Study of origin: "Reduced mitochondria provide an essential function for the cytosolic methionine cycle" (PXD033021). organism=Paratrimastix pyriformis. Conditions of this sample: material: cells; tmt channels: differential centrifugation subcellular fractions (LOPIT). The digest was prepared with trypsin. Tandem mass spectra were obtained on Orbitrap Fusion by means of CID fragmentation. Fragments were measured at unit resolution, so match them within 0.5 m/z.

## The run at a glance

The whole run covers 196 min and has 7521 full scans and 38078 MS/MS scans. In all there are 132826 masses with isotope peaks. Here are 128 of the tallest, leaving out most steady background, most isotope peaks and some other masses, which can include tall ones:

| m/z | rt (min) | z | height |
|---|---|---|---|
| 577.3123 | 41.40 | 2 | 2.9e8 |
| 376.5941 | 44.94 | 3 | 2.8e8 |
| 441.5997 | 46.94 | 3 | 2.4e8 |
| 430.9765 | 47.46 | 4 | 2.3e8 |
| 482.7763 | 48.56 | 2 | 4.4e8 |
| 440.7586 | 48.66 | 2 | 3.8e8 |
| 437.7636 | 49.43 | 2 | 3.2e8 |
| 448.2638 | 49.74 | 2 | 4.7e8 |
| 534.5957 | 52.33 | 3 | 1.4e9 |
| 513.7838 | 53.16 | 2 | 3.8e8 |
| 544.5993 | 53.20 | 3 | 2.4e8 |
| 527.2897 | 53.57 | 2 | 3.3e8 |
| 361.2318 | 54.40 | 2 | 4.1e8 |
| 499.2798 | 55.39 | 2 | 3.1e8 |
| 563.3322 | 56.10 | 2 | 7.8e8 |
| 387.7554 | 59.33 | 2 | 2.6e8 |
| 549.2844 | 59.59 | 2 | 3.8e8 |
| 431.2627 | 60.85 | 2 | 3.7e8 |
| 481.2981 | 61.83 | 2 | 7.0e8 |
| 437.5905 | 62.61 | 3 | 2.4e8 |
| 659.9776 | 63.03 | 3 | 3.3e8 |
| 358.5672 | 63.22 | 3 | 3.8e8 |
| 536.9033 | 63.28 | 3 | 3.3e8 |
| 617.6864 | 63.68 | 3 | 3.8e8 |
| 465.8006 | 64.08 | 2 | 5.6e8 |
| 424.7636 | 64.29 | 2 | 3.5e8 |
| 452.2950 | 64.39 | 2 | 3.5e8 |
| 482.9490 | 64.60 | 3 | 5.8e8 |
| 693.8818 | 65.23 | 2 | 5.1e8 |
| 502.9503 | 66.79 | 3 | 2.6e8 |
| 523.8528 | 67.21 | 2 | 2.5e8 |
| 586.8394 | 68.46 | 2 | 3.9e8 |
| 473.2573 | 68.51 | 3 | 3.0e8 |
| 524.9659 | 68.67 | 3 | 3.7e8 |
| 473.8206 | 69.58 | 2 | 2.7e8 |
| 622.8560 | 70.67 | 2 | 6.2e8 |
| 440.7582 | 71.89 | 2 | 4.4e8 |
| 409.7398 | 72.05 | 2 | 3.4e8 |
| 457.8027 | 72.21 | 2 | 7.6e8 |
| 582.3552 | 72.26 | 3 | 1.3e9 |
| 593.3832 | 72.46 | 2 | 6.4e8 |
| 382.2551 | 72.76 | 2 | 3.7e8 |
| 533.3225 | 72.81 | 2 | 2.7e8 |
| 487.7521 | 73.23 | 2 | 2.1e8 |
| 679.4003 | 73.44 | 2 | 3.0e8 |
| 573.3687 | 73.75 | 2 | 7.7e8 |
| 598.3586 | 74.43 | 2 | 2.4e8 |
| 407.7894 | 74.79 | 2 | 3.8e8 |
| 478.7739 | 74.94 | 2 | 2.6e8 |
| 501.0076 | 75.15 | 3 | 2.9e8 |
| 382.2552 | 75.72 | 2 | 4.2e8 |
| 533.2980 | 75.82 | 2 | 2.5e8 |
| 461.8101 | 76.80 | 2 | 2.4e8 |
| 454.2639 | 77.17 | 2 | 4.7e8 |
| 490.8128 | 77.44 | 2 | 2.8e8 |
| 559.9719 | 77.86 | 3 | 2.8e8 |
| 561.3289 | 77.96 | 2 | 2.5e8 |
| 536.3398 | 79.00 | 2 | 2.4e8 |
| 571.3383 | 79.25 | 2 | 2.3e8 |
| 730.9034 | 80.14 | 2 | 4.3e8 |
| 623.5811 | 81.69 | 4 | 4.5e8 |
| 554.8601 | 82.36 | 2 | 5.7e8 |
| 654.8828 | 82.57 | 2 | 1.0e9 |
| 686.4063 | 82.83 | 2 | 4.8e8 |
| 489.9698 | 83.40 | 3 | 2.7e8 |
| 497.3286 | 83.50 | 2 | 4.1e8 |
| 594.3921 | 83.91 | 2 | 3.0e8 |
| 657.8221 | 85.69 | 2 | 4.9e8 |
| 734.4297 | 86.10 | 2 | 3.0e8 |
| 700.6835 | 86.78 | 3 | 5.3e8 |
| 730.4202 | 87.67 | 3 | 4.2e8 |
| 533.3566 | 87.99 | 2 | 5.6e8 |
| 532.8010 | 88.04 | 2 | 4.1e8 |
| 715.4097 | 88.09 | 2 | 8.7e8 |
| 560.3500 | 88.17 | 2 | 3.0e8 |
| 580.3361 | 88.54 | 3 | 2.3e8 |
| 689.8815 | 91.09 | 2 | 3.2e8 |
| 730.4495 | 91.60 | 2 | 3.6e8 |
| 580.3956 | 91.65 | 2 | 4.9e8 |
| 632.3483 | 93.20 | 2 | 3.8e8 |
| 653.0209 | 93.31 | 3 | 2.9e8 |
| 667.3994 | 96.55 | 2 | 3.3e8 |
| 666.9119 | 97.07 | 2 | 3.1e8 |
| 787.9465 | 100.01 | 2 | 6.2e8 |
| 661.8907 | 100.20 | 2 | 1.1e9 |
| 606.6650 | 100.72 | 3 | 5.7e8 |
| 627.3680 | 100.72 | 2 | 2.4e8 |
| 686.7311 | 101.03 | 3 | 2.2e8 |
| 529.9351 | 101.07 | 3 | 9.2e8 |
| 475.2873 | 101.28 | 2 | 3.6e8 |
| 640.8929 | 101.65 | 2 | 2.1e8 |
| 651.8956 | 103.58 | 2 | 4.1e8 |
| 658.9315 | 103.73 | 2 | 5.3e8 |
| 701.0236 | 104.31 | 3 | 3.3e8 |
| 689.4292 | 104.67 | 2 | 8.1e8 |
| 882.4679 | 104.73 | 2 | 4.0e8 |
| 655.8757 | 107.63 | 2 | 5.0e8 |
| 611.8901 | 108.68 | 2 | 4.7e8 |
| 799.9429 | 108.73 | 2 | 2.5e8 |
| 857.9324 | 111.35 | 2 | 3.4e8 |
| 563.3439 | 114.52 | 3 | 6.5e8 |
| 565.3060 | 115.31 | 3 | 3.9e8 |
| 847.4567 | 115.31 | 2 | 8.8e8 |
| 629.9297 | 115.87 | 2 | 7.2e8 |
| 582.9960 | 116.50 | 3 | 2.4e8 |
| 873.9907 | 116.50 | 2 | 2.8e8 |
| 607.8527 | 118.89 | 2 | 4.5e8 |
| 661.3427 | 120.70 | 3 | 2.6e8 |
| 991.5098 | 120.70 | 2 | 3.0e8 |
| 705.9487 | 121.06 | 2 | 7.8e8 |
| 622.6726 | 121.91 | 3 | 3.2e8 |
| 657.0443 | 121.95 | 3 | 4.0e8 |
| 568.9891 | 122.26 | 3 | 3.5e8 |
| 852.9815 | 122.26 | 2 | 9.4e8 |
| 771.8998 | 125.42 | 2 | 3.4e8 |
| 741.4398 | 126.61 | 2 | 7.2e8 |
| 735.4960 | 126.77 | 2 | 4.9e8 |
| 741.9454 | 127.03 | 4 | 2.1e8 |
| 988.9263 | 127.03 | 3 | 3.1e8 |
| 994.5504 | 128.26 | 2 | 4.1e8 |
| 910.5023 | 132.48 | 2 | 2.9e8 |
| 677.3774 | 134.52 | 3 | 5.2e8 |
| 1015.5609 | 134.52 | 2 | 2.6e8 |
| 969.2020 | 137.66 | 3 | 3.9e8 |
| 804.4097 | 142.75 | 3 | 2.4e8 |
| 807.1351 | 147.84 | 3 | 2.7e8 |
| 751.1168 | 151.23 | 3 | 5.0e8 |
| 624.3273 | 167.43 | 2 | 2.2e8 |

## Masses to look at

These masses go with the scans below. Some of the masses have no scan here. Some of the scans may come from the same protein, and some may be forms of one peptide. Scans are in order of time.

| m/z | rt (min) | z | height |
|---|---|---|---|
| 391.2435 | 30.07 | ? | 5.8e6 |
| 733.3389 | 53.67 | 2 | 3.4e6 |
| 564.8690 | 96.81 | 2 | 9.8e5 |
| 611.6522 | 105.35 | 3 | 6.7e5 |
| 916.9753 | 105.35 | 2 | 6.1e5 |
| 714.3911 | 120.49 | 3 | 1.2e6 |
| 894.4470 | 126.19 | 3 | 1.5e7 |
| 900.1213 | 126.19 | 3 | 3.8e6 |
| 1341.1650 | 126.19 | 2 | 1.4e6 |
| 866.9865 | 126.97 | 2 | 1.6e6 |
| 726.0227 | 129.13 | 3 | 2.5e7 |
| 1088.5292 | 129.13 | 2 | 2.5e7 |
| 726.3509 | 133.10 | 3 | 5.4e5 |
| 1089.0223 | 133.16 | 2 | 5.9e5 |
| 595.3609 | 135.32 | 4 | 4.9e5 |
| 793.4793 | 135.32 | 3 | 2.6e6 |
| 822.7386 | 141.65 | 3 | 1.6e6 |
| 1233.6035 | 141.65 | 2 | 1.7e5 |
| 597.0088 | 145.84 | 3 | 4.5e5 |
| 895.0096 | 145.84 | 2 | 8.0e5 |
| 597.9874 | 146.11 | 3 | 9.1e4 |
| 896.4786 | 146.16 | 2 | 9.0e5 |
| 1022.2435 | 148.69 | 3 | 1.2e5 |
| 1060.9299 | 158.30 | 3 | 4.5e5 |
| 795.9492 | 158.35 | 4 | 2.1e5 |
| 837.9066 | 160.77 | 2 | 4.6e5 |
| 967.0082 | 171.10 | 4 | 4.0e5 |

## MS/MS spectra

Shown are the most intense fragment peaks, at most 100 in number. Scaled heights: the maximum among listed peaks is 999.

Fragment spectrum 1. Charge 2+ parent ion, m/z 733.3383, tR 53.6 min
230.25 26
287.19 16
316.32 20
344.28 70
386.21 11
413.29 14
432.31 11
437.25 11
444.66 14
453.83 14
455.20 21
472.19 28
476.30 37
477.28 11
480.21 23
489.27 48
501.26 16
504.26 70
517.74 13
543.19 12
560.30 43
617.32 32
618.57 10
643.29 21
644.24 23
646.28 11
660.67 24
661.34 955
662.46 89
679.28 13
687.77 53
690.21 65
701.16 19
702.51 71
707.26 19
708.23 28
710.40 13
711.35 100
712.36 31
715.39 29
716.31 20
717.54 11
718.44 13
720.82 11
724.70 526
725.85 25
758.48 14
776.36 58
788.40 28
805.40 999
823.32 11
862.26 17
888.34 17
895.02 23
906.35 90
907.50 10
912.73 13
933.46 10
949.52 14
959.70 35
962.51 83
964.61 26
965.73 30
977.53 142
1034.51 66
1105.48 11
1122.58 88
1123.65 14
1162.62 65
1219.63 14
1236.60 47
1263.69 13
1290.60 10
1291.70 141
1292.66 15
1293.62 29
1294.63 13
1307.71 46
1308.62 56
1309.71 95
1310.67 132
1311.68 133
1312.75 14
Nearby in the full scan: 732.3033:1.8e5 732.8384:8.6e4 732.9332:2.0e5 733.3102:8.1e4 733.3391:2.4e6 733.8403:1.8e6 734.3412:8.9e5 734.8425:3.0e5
Suggested sequence: [TMT6plex]-NC[Carbamidomethyl]WDTAGQER, probability 0.99
Fragment ions:
- a1, 316.32
- b1, 344.28
- y4-NH3, 472.19
- a2, 476.30
- y4, 489.27
- b2, 504.26
- y5, 560.30
- y6-H2O, 643.29
- y6, 661.34
- prec-H2O++, 724.70
- y7, 776.36
- b4-NH3, 788.40
- b4, 805.40
- b5, 906.35
- b5 13C, 907.50
- y8, 962.51
- b6, 977.53
- b7, 1034.51
- y9, 1122.58
- y9 13C, 1123.65
- b8, 1162.62
- b9, 1291.70
- b9 13C, 1292.66

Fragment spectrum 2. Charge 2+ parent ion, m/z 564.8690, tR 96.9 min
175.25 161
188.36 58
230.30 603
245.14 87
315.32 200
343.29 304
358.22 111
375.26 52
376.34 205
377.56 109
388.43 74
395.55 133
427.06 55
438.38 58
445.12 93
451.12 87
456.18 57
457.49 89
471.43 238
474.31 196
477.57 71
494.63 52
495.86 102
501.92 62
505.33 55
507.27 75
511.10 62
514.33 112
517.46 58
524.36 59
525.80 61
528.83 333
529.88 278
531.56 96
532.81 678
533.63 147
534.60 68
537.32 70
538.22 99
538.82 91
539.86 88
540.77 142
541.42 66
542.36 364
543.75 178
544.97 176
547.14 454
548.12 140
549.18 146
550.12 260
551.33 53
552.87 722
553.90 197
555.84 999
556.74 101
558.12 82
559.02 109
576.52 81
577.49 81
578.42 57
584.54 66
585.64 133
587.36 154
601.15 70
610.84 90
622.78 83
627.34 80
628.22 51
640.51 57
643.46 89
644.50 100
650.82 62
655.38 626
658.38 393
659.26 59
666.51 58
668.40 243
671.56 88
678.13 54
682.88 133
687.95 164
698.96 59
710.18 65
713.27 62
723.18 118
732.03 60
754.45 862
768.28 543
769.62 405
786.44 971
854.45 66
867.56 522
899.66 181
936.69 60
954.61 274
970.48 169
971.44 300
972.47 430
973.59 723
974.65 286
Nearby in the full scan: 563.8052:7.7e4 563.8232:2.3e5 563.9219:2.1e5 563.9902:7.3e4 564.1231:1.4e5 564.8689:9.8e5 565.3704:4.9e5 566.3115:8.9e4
Suggested sequence: [TMT6plex]-IQAIVLSR, probability 0.99
Fragment ions:
- y2-NH3, 245.14
- a1, 315.32
- b1, 343.29
- y3-NH3, 358.22
- y3, 375.26
- y4-H2O, 456.18
- b2, 471.43
- y4, 474.31
- a3, 514.33
- b3-H2O, 524.36
- b3, 542.36
- prec-H2O++, 555.84
- y5, 587.36
- b4, 655.38
- y6, 658.38
- y6 13C, 659.26
- b5, 754.45
- y7, 786.44
- b6, 867.56
- b7-H2O, 936.69
- b7, 954.61

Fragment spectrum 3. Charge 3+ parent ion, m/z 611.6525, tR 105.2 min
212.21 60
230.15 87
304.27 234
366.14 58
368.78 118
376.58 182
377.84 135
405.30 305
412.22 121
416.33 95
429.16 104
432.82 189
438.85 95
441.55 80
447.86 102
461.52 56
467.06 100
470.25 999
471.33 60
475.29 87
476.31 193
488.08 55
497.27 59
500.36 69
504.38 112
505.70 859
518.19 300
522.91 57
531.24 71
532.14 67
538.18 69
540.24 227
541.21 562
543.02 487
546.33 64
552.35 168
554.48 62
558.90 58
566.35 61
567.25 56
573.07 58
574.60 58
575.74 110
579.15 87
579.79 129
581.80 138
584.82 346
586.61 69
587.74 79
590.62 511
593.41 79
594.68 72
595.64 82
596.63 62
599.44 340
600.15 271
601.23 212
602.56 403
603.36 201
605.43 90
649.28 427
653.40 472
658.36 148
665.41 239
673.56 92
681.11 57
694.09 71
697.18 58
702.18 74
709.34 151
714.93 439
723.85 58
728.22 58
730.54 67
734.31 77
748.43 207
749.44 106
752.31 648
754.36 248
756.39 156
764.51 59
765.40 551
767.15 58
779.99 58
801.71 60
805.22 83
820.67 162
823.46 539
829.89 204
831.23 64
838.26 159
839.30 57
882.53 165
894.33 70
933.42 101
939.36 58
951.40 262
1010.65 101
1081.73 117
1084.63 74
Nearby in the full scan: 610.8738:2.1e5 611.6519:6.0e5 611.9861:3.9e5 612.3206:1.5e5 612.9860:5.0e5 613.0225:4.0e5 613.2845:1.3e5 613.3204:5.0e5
Suggested sequence: [TMT6plex]-FYITQGAASM[Oxidation]LTER, probability 0.99
Fragment ions:
- y2, 304.27
- y3, 405.30
- y7++, 412.22
- y8++, 447.86
- y9++, 476.31
- y4-H2O, 500.36
- b7++, 505.70
- y4, 518.19
- b2 or y10++, 540.24
- b8++, 541.21
- b9++, 584.82
- y11++, 590.62
- b10-H2O++, 649.28
- b3, 653.40
- b10++, 658.36
- y5, 665.41
- b11++, 714.93
- y6-H2O, 734.31
- y6, 752.31
- b4, 754.36
- b12-H2O++, 756.39
- b12++, 765.40
- y7, 823.46
- b13++, 829.89
- b5, 882.53
- y8, 894.33
- b6, 939.36
- y9, 951.40
- b7, 1010.65
- b8, 1081.73

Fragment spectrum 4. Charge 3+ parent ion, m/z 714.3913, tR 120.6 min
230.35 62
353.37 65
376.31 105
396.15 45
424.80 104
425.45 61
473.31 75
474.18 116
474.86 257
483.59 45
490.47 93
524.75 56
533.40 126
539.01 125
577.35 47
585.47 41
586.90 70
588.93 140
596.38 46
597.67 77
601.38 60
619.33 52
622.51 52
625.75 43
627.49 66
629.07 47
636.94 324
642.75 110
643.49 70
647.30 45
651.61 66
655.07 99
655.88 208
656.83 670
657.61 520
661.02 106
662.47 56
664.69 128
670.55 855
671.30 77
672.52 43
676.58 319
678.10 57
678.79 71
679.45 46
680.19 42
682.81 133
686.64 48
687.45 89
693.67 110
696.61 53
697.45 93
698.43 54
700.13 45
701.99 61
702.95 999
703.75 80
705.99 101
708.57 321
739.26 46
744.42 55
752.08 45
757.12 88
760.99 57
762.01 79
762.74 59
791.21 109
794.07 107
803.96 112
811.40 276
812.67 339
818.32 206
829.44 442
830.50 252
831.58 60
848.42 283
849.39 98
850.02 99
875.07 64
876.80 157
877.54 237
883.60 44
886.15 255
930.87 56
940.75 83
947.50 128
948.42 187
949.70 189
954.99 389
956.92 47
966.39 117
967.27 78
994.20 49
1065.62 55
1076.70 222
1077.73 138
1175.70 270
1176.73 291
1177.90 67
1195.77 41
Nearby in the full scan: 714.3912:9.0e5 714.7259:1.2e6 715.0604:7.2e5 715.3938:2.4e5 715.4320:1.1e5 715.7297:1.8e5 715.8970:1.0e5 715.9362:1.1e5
Suggested sequence: [TMT6plex]-YIATLGVEVHPLTFHTN, probability 0.99
Fragment ions:
- y9++, 533.40
- b8++, 539.01
- b3, 577.35
- y5, 619.33
- b15+++, 636.94
- y11++, 647.30
- b10++, 656.83
- b16+++, 670.55
- prec-H2O+++, 708.57
- b12++, 762.01
- y7-H2O, 811.40
- b13++, 812.67
- y15++, 818.32
- y7, 829.44
- b6, 848.42
- b6 13C, 849.39
- y16++, 875.07
- b14++, 886.15
- b7, 947.50
- b15++, 954.99
- y8, 966.39
- y8 13C, 967.27
- y9, 1065.62
- b8, 1076.70
- b8 13C, 1077.73
- b9, 1175.70

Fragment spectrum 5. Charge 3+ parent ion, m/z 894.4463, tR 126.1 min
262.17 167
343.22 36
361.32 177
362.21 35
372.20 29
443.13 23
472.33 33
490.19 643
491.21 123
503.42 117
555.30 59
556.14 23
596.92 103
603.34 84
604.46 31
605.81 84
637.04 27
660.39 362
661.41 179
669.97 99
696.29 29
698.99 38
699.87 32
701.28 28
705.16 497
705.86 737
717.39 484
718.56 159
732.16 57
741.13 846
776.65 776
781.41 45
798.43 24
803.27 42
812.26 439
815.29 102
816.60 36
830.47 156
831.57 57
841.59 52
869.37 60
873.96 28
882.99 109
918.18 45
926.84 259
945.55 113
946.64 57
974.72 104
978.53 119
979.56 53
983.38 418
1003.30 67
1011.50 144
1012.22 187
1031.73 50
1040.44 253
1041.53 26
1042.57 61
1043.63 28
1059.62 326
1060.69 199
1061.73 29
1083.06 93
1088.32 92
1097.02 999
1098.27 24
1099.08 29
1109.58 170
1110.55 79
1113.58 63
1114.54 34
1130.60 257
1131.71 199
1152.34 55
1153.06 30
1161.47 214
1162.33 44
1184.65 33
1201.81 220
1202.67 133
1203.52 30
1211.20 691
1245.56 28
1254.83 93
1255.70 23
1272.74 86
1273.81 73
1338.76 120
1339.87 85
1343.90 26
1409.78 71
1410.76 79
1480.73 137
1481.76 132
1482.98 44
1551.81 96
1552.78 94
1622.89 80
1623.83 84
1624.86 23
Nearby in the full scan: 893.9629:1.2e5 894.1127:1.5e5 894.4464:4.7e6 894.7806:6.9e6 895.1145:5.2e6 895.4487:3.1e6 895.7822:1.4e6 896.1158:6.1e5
Suggested sequence: [TMT6plex]-LC[Carbamidomethyl]PTNYMTQAAAANDLGGIEVSR, probability 0.99
Fragment ions:
- y2, 262.17
- y3, 361.32
- y3 13C, 362.21
- y4-H2O, 472.33
- y4, 490.19
- y4 13C, 491.21
- b2, 503.42
- y5, 603.34
- y5 13C, 604.46
- b8++, 605.81
- y13++, 637.04
- y6, 660.39
- y6 13C, 661.41
- b9++, 669.97
- b4, 701.28
- y7, 717.39
- y7 13C, 718.56
- b11++, 741.13
- b12++, 776.65
- b5-NH3, 798.43
- b13++, 812.26
- y8, 830.47
- y8 13C, 831.57
- b15++, 926.84
- y9, 945.55
- y9 13C, 946.64
- b6, 978.53
- b6 13C, 979.56
- b16++, 983.38
- b17++, 1011.50
- b18++, 1040.44
- y10-NH3, 1042.57
- y10-NH3 13C, 1043.63
- y10, 1059.62
- y10 13C, 1060.69
- b19++, 1097.02
- b7, 1109.58
- b7 13C, 1110.55
- y11-NH3, 1113.58
- y11-NH3 13C, 1114.54
- y11, 1130.60
- y11 13C, 1131.71
- y12-NH3, 1184.65
- b21-H2O++ or y12, 1201.81
- y13, 1272.74
- y13 13C, 1273.81
- b9, 1338.76
- b9 13C, 1339.87
- b10, 1409.78
- b11, 1480.73
- b11 13C, 1481.76
- b12, 1551.81
- b12 13C, 1552.78
- b13, 1622.89
- b13 13C, 1623.83

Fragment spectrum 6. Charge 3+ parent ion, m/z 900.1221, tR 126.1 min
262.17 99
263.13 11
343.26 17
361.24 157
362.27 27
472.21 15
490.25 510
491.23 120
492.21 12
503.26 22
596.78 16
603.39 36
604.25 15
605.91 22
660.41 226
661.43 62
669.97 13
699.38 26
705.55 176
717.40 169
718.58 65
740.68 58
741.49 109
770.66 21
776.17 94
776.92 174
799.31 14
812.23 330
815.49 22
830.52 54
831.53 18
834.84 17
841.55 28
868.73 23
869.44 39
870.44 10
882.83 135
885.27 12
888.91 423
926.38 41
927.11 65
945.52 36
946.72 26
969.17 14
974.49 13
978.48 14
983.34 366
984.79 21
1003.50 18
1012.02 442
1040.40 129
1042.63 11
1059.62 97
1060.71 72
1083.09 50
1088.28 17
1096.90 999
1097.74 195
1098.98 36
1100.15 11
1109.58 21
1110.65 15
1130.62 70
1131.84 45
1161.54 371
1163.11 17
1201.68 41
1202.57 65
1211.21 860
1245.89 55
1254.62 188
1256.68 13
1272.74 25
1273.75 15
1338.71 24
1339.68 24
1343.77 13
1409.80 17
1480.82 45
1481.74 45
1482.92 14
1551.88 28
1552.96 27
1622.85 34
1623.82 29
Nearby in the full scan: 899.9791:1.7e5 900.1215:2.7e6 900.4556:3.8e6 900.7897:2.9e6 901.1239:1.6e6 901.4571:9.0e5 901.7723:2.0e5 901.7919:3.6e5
Suggested sequence: [TMT6plex]-LC[Carbamidomethyl]PTNYM[Oxidation]TQAAAANDLGGIEVSR at M+1, probability 0.85
Fragment ions:
- y2, 262.17
- y3, 361.24
- y3 13C, 362.27
- y4, 490.25
- y4 13C, 491.23
- b2, 503.26
- y5, 603.39
- y5 13C, 604.25
- y6, 660.41
- y6 13C, 661.43
- y7-H2O, 699.38
- y7, 717.40
- y7 13C, 718.58
- b5, 815.49
- y8, 830.52
- y8 13C, 831.53
- y9, 945.52
- y9 13C, 946.72
- b6, 978.48
- y20-H2O++, 1040.40
- y10, 1059.62
- y10 13C, 1060.71
- y11, 1130.62
- y12, 1201.68
- y13-H2O, 1254.62
- y13, 1272.74
- y13 13C, 1273.75
- y14, 1343.77

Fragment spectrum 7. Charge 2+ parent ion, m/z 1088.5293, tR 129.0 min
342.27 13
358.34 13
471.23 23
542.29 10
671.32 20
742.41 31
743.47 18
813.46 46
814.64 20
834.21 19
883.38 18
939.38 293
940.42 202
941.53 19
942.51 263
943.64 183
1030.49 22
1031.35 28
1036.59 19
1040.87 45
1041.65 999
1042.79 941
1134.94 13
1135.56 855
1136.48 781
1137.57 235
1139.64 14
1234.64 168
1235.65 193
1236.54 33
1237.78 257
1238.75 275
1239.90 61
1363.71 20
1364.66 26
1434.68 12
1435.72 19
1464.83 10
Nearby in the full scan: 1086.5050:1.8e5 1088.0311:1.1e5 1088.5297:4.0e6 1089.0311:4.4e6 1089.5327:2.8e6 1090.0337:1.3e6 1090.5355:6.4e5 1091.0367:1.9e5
Suggested sequence: [TMT6plex]-QIAEAAEVPVPEDESEFS, probability 0.99
Fragment ions:
- b2, 471.23
- b5, 742.41
- b5 13C, 743.47
- b6, 813.46
- b6 13C, 814.64
- y8, 939.38
- y8 13C, 940.42
- b7, 942.51
- b7 13C, 943.64
- b8, 1041.65
- y10, 1135.56
- y11, 1234.64
- b10, 1237.78

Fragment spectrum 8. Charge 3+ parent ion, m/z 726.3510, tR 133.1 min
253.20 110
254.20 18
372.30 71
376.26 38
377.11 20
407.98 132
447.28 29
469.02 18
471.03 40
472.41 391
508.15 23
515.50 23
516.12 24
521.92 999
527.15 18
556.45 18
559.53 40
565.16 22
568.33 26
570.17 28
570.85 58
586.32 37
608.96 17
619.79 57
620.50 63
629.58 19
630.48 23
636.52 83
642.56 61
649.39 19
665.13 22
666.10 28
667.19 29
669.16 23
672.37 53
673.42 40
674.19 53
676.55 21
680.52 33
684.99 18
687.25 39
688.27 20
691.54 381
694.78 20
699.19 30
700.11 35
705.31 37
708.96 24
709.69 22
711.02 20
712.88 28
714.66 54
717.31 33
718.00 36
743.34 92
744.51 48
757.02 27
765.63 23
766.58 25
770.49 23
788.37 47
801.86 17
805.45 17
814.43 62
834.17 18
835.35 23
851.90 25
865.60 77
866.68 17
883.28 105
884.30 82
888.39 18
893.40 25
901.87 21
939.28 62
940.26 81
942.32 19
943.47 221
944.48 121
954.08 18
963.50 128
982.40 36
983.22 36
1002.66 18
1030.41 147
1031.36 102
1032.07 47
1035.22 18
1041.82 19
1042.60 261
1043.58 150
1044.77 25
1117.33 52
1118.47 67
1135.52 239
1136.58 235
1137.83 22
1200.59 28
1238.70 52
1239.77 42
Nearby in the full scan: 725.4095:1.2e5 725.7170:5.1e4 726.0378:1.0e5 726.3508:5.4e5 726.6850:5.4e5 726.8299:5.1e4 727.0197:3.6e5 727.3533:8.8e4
Suggested sequence: [TMT6plex]-Q[Deamidated]IAEAAEVPVPEDESEFS, probability 0.85
Fragment ions:
- y2, 253.20
- b6++, 407.98
- b2, 472.41
- b8++, 521.92
- b4, 672.37
- b5, 743.34
- b5 13C, 744.51
- b6, 814.43
- y8, 939.28
- b7, 943.47
- b7 13C, 944.48
- b8, 1042.60
- b8 13C, 1043.58
- y10, 1135.52
- b10, 1238.70
- b10 13C, 1239.77

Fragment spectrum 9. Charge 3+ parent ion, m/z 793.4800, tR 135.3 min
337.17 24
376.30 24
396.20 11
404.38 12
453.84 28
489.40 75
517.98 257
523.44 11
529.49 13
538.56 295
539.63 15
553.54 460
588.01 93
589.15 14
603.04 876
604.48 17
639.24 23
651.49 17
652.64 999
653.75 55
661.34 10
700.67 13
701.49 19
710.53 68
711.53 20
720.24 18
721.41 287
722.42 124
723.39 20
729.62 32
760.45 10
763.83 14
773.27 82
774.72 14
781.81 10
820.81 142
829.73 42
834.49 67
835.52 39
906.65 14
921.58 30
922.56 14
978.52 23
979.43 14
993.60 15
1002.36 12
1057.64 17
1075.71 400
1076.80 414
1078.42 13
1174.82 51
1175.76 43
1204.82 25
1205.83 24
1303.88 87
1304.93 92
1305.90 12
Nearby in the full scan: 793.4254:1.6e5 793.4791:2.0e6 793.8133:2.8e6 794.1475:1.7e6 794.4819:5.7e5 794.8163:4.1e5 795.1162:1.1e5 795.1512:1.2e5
Suggested sequence: [TMT6plex]-AAPVAAPVAGAVVPGSLPTFK[TMT6plex], probability 0.99
Fragment ions:
- y1, 376.30
- b8++, 453.84
- b10++, 517.98
- y8++, 538.56
- b11++, 553.54
- y9++, 588.01
- b12++, 603.04
- b13++, 652.64
- b6, 710.53
- b6 13C, 711.53
- y4, 721.41
- y4 13C, 722.42
- b15++, 729.62
- b16++, 773.27
- b17-H2O++, 820.81
- b17++, 829.73
- y5, 834.49
- y5 13C, 835.52
- y6, 921.58
- y6 13C, 922.56
- y7, 978.52
- y7 13C, 979.43
- y8, 1075.71
- y9, 1174.82
- y9 13C, 1175.76
- b12, 1204.82
- b12 13C, 1205.83
- b13, 1303.88

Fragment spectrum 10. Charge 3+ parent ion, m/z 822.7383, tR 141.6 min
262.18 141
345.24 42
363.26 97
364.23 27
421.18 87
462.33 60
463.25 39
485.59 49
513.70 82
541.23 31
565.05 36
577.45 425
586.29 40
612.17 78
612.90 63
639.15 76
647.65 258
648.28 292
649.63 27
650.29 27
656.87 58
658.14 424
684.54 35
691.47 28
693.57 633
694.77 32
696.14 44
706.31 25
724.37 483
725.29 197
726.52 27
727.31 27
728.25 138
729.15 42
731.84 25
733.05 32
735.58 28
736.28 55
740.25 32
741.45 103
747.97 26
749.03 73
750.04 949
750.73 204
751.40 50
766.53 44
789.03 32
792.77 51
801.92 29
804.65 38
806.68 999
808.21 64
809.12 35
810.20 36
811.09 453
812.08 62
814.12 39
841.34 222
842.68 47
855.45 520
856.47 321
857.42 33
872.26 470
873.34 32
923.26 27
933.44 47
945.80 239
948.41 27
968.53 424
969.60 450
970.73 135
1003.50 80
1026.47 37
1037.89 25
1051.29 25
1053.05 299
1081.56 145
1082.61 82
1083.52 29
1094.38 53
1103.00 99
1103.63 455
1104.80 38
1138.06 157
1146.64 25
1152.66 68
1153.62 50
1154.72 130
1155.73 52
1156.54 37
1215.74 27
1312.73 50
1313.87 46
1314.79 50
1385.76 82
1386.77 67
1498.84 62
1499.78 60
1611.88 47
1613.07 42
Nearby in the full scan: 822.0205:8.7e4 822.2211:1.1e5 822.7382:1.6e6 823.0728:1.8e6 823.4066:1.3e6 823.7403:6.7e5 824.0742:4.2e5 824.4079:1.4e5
Suggested sequence: [TMT6plex]-DGYYIQGQC[Carbamidomethyl]AIIMFDVTSR, probability 0.99
Fragment ions:
- y2, 262.18
- y3, 363.26
- y3 13C, 364.23
- b5++, 421.18
- y4, 462.33
- b7++, 513.70
- y9++, 541.23
- y11++, 656.87
- b9++, 658.14
- b10++, 693.57
- y6, 724.37
- y6 13C, 725.29
- b4, 728.25
- b4 13C, 729.15
- b11++, 750.04
- b12++, 806.68
- b5, 841.34
- y7, 855.45
- y7 13C, 856.47
- b13++, 872.26
- b14++, 945.80
- y8, 968.53
- b6, 969.60
- b6 13C, 970.73
- b7, 1026.47
- y9, 1081.56
- y9 13C, 1082.61
- b17++, 1103.00
- b18++, 1146.64
- y10, 1152.66
- y10 13C, 1153.62
- b8, 1154.72
- b8 13C, 1155.73
- y11, 1312.73
- y11 13C, 1313.87
- b10, 1385.76
- b10 13C, 1386.77
- b11, 1498.84
- b11 13C, 1499.78
- b12, 1611.88
- b12 13C, 1613.07

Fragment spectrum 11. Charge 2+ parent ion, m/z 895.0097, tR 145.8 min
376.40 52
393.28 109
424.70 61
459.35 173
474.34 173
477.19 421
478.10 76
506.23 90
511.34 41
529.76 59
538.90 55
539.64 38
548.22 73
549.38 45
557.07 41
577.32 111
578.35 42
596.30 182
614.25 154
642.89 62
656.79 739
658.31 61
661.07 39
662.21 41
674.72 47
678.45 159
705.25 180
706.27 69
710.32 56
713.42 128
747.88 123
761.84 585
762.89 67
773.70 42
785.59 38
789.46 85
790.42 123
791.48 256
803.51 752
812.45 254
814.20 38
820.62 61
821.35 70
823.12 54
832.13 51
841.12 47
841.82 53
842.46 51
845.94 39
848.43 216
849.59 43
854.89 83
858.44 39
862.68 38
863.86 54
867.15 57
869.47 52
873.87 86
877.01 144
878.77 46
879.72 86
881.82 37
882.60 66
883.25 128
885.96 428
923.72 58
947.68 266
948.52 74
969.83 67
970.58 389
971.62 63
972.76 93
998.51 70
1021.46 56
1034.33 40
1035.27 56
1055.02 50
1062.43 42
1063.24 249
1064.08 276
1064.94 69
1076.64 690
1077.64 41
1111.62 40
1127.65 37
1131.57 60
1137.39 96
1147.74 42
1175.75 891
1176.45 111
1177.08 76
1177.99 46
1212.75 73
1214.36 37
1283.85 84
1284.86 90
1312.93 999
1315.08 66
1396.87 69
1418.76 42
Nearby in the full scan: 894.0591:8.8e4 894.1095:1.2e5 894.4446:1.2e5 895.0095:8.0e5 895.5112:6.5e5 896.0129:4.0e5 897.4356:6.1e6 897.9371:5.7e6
Relative to scan 4, this peptide measures about 352.15 Da lighter. Recurring here: that scan's b3, b6, b7, b8, b9, b10++, b12++ and b13++. Moved by the same mass: scan 4's y7 to 477.19 (y4 here), y8 to 614.25 (y5 here), y9 to 713.42 (y6 here).
Suggested sequence: [TMT6plex]-YIATLGVEVHPLTF, probability 0.99
Fragment ions:
- b1, 393.28
- y4-H2O, 459.35
- y4, 477.19
- y4 13C, 478.10
- b2, 506.23
- b3, 577.32
- b3 13C, 578.35
- y5-H2O, 596.30
- y5, 614.25
- b10++, 656.79
- b4, 678.45
- y6, 713.42
- b12++, 761.84
- b5, 791.48
- b13++, 812.45
- a6, 820.62
- y7, 842.46
- b6, 848.43
- b6 13C, 849.59
- prec-H2O++, 885.96
- b7, 947.68
- b7 13C, 948.52
- y9, 998.51
- b8, 1076.64
- b8 13C, 1077.64
- y10, 1111.62
- b9, 1175.75
- y11, 1212.75
- y12, 1283.85
- b10, 1312.93
- y13, 1396.87

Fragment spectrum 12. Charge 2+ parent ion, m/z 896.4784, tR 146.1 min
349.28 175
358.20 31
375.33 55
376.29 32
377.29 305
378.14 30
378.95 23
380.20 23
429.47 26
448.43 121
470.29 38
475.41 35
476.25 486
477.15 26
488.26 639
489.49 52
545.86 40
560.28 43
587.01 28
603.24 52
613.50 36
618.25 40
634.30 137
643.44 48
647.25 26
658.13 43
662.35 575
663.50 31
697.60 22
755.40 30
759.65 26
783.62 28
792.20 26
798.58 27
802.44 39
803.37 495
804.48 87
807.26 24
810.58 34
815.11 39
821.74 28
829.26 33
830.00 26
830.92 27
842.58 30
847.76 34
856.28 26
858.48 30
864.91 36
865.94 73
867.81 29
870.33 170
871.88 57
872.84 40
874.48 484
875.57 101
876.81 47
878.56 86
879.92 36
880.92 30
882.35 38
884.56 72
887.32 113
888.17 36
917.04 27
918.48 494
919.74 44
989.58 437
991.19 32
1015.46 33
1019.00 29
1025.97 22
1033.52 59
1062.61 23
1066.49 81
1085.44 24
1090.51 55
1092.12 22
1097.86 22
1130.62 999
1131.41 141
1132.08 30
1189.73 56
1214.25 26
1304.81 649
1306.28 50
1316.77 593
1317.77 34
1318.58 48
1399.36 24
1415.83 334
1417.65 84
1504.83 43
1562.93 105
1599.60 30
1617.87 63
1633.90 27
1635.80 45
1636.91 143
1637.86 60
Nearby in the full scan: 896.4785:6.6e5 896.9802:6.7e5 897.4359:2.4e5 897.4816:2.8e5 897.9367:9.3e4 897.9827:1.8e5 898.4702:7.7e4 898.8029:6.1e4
Suggested sequence: [TMT6plex]-FVWPDDTVDLSLR, probability 0.99
Fragment ions:
- a1, 349.28
- y3-NH3, 358.20
- y3, 375.33
- b1, 377.29
- b1 13C, 378.14
- a2, 448.43
- y4-H2O, 470.29
- b2, 476.25
- b2 13C, 477.15
- y4, 488.26
- y5, 603.24
- a3, 634.30
- b3, 662.35
- b3 13C, 663.50
- y7, 803.37
- y7 13C, 804.48
- b5, 874.48
- b5 13C, 875.57
- prec-H2O++, 887.32
- y8, 918.48
- b6, 989.58
- y9-H2O, 1015.46
- y9, 1033.52
- b7, 1090.51
- y10, 1130.62
- b8, 1189.73
- b9, 1304.81
- y11, 1316.77
- y11 13C, 1317.77
- y12, 1415.83
- b10, 1417.65
- b11, 1504.83
- b12, 1617.87

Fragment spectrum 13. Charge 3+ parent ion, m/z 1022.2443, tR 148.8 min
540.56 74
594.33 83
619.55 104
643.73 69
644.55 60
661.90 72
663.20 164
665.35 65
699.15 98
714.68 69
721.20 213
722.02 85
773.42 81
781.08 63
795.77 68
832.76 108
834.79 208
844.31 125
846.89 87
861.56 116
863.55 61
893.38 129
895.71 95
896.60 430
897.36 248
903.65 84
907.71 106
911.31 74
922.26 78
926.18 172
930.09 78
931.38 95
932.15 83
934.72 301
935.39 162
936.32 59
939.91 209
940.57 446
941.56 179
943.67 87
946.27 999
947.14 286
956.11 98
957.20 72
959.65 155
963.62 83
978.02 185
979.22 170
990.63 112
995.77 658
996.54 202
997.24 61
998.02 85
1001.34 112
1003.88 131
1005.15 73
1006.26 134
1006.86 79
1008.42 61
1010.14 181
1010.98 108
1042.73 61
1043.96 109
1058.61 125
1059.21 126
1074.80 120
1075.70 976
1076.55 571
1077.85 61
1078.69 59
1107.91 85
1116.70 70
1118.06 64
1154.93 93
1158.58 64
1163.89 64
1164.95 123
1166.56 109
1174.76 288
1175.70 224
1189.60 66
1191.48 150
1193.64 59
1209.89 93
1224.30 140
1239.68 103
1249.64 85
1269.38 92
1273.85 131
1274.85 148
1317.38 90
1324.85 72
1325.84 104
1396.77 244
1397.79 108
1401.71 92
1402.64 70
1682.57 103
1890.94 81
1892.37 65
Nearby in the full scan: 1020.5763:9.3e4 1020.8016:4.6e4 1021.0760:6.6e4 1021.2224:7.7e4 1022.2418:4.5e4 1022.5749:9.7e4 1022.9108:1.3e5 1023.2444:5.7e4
Relative to scan 9, this peptide measures about 686.29 Da heavier. Shared peaks include that scan's y8 and y9. Moved by the same mass, divided by the ion's charge: scan 9's b6 to 1396.77 (b13 here), b11++ to 896.60 (b18++ here), b12 to 1890.94 (b19 here), b12++ to 946.27 (b19++ here), b13++ to 995.77 (b20++ here).
Suggested sequence: [TMT6plex]-GAMPQMAAAPVAAPVAGAVVPGSLPTFK[TMT6plex], probability 0.90
Fragment ions:
- b16++, 832.76
- b18++, 896.60
- y6-H2O, 903.65
- b19++, 946.27
- b20++, 995.77
- b9, 1058.61
- y8, 1075.70
- y8 13C, 1076.55
- b24-H2O++, 1163.89
- y9, 1174.76
- y9 13C, 1175.70
- y10, 1273.85
- b12, 1325.84
- b13, 1396.77
- b13 13C, 1397.79
- b19, 1890.94

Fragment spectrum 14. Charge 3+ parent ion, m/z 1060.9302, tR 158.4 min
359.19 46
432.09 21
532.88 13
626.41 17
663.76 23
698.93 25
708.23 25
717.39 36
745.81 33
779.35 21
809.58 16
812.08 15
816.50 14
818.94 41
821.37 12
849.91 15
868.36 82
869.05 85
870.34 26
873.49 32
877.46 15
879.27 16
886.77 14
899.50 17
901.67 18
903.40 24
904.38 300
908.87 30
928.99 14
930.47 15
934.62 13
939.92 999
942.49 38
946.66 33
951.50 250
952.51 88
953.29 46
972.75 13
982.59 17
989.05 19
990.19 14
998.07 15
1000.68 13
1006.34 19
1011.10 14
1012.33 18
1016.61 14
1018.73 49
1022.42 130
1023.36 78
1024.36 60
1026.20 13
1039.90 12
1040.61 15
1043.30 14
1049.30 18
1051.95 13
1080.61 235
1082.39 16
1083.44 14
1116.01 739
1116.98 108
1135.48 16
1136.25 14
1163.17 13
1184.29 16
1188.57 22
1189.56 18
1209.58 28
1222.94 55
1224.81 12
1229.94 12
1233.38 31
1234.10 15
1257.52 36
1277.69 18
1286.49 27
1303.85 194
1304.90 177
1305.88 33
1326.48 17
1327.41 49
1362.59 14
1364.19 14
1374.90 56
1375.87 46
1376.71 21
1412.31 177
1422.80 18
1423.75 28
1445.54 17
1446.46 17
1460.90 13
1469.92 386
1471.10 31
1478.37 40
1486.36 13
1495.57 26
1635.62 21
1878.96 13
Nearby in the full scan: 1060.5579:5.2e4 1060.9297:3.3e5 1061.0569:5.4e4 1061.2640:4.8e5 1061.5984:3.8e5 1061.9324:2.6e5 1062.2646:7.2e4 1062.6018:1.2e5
Suggested sequence: [TMT6plex]-K[TMT6plex]LIGDNNLYFVAAPALAPPEVAVDPQ, probability 0.99
Fragment ions:
- y3, 359.19
- b10++, 818.94
- b11++, 868.36
- b12++, 904.38
- b13++, 939.92
- y9, 951.50
- y9 13C, 952.51
- y10, 1022.42
- y10 13C, 1023.36
- b16++, 1080.61
- b17++, 1116.01
- y12-H2O, 1188.57
- y12-H2O 13C, 1189.56
- y13, 1303.85
- y13 13C, 1304.90
- y14, 1374.90
- y14 13C, 1375.87
- b23++, 1412.31

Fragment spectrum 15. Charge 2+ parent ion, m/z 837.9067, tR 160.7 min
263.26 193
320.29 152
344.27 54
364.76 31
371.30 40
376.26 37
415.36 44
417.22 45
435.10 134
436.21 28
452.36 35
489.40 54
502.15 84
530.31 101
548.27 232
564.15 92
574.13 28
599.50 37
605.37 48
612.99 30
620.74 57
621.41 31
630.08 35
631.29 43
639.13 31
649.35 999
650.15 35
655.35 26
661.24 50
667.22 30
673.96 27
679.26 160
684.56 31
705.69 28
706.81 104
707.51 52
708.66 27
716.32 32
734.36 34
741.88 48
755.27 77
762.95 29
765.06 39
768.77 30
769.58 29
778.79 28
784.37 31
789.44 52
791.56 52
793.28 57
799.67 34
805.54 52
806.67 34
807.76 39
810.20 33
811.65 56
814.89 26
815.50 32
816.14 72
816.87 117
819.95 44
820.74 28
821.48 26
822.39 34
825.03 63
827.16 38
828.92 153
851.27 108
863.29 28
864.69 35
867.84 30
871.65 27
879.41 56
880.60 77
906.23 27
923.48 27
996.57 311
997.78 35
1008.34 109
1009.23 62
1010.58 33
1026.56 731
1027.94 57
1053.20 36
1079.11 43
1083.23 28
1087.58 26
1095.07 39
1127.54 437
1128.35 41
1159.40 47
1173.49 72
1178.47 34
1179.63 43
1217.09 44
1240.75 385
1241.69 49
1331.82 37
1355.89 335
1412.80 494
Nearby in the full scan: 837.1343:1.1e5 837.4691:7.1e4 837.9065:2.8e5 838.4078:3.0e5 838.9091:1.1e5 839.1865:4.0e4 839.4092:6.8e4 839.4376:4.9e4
Suggested sequence: [TMT6plex]-NASFPSYMLDGPF, probability 0.99
Fragment ions:
- y2, 263.26
- y3, 320.29
- b1, 344.27
- b2, 415.36
- y4-H2O, 417.22
- y4, 435.10
- y4 13C, 436.21
- b3, 502.15
- y5-H2O, 530.31
- y5, 548.27
- a4, 621.41
- b4-H2O, 631.29
- b4, 649.35
- y6-H2O, 661.24
- y6, 679.26
- b6-H2O, 815.50
- prec-H2O++, 828.92
- b7, 996.57
- y9-H2O, 1008.34
- y9-H2O 13C, 1009.23
- y9, 1026.56
- b8, 1127.54
- b8 13C, 1128.35
- y10, 1173.49
- b9, 1240.75
- b9 13C, 1241.69
- b10, 1355.89
- b11, 1412.80

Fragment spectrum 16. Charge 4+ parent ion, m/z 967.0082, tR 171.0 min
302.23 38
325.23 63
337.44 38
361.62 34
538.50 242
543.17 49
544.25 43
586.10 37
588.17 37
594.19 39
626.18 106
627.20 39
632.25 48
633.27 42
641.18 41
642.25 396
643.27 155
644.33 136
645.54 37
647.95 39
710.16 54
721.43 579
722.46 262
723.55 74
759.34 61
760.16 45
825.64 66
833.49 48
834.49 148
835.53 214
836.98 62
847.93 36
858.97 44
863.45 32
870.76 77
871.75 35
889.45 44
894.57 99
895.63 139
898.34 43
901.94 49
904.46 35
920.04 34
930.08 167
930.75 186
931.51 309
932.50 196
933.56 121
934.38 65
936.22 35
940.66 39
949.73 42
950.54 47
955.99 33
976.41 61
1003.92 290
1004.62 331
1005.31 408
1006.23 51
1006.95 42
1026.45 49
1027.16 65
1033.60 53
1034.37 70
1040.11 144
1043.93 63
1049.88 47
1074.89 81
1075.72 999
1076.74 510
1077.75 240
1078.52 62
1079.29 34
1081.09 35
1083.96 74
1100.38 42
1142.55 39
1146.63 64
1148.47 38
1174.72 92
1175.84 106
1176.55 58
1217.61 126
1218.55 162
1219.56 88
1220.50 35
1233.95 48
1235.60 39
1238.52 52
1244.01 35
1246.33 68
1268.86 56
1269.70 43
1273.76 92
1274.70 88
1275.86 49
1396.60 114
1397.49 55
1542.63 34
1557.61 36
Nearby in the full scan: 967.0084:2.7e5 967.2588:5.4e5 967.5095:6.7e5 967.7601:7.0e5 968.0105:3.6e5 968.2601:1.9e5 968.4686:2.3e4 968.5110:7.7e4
Against scan 13, the neutral mass is about 800.29 Da heavier. The peaks in common include scan 13's y8, y9 and y10.
Suggested sequence: [Acetyl]-M[Oxidation]QPQVPQFGAM[Oxidation]PQMAAAPVAAPVAGAVVPGSLPTFK[TMT6plex], probability 0.60; or [Acetyl]-M[Oxidation]QPQVPQFGAMPQM[Oxidation]AAAPVAAPVAGAVVPGSLPTFK[TMT6plex], probability 0.30
Fragment ions (first sequence):
- y8++, 538.50
- b4, 543.17
- b5, 642.25
- b5 13C, 643.27
- y4, 721.43
- y4 13C, 722.46
- y5, 834.49
- b16++, 894.57
- b17++, 930.08
- y19++, 1003.92
- y20++, 1040.11
- y21++, 1074.89
- y8, 1075.72
- y8 13C, 1076.74
- b10, 1142.55
- y9, 1174.72
- y10, 1273.76
- y10 13C, 1274.70

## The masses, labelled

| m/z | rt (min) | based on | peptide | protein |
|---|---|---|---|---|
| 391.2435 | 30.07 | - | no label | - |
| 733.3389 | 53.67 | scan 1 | [TMT6plex]-NC[Carbamidomethyl]WDTAGQER | GTP-binding nuclear protein (A0ABQ8UYU6) |
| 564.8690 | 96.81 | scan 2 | [TMT6plex]-IQAIVLSR | Glucosamine-6-phosphate deaminase (A0ABQ8UHG3) |
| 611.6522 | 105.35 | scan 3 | [TMT6plex]-FYITQGAASM[Oxidation]LTER | Glucosamine-6-phosphate deaminase (A0ABQ8UHG3) |
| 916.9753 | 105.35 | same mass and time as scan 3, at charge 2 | [TMT6plex]-FYITQGAASM[Oxidation]LTER | Glucosamine-6-phosphate deaminase (A0ABQ8UHG3) |
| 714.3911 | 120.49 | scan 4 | [TMT6plex]-YIATLGVEVHPLTFHTN | GTP-binding nuclear protein (A0ABQ8UYU6) |
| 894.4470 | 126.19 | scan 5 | [TMT6plex]-LC[Carbamidomethyl]PTNYMTQAAAANDLGGIEVSR | Glucosamine-6-phosphate deaminase (A0ABQ8UHG3) |
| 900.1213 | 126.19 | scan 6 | [TMT6plex]-LC[Carbamidomethyl]PTNYM[Oxidation]TQAAAANDLGGIEVSR at M+1 | Glucosamine-6-phosphate deaminase (A0ABQ8UHG3) |
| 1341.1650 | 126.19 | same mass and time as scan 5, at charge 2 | [TMT6plex]-LC[Carbamidomethyl]PTNYMTQAAAANDLGGIEVSR | Glucosamine-6-phosphate deaminase (A0ABQ8UHG3) |
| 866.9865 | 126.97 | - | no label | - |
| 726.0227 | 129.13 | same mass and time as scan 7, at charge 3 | [TMT6plex]-QIAEAAEVPVPEDESEFS | GTP-binding nuclear protein (A0ABQ8UYU6) |
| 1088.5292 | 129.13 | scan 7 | [TMT6plex]-QIAEAAEVPVPEDESEFS | GTP-binding nuclear protein (A0ABQ8UYU6) |
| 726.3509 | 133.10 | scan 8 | [TMT6plex]-Q[Deamidated]IAEAAEVPVPEDESEFS | GTP-binding nuclear protein (A0ABQ8UYU6) |
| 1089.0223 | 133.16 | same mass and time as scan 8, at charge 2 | [TMT6plex]-Q[Deamidated]IAEAAEVPVPEDESEFS | GTP-binding nuclear protein (A0ABQ8UYU6) |
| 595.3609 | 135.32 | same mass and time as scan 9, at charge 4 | [TMT6plex]-AAPVAAPVAGAVVPGSLPTFK[TMT6plex] | GTP-binding nuclear protein (A0ABQ8UYU6) |
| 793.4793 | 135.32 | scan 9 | [TMT6plex]-AAPVAAPVAGAVVPGSLPTFK[TMT6plex] | GTP-binding nuclear protein (A0ABQ8UYU6) |
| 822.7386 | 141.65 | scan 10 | [TMT6plex]-DGYYIQGQC[Carbamidomethyl]AIIMFDVTSR | GTP-binding nuclear protein (A0ABQ8UYU6) |
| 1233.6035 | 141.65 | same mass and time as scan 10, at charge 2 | [TMT6plex]-DGYYIQGQC[Carbamidomethyl]AIIMFDVTSR | GTP-binding nuclear protein (A0ABQ8UYU6) |
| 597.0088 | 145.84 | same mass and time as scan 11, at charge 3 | [TMT6plex]-YIATLGVEVHPLTF | GTP-binding nuclear protein (A0ABQ8UYU6) |
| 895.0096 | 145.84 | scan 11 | [TMT6plex]-YIATLGVEVHPLTF | GTP-binding nuclear protein (A0ABQ8UYU6) |
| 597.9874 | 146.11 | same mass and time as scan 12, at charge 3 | [TMT6plex]-FVWPDDTVDLSLR | Glucosamine-6-phosphate deaminase (A0ABQ8UHG3) |
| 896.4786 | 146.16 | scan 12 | [TMT6plex]-FVWPDDTVDLSLR | Glucosamine-6-phosphate deaminase (A0ABQ8UHG3) |
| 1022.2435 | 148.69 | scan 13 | [TMT6plex]-GAMPQMAAAPVAAPVAGAVVPGSLPTFK[TMT6plex] | GTP-binding nuclear protein (A0ABQ8UYU6) |
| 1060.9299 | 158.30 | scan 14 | [TMT6plex]-K[TMT6plex]LIGDNNLYFVAAPALAPPEVAVDPQ | GTP-binding nuclear protein (A0ABQ8UYU6) |
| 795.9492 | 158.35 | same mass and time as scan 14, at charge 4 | [TMT6plex]-K[TMT6plex]LIGDNNLYFVAAPALAPPEVAVDPQ | GTP-binding nuclear protein (A0ABQ8UYU6) |
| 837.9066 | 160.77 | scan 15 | [TMT6plex]-NASFPSYMLDGPF | Glucosamine-6-phosphate deaminase (A0ABQ8UHG3) |
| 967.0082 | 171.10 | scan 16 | [Acetyl]-M[Oxidation]QPQVPQFGAM[Oxidation]PQMAAAPVAAPVAGAVVPGSLPTFK[TMT6plex] (site uncertain) | GTP-binding nuclear protein (A0ABQ8UYU6) |

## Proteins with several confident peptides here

- Scans 1, 4, 7, 8, 9, 10, 11, 13, 14 and 16: 9 peptides of GTP-binding nuclear protein (PAPYR_169, A0ABQ8UYU6). These scans cover residues 1-36, 63-79, 86-95, 101-119, 191-216 and 224-241 of its 241 residues.
- Scans 2, 3, 5, 6, 12 and 15: 5 peptides of Glucosamine-6-phosphate deaminase (PAPYR_5649, A0ABQ8UHG3). These scans cover residues 167-179, 190-197, 243-265, 324-337 and 747-759 of its 822 residues.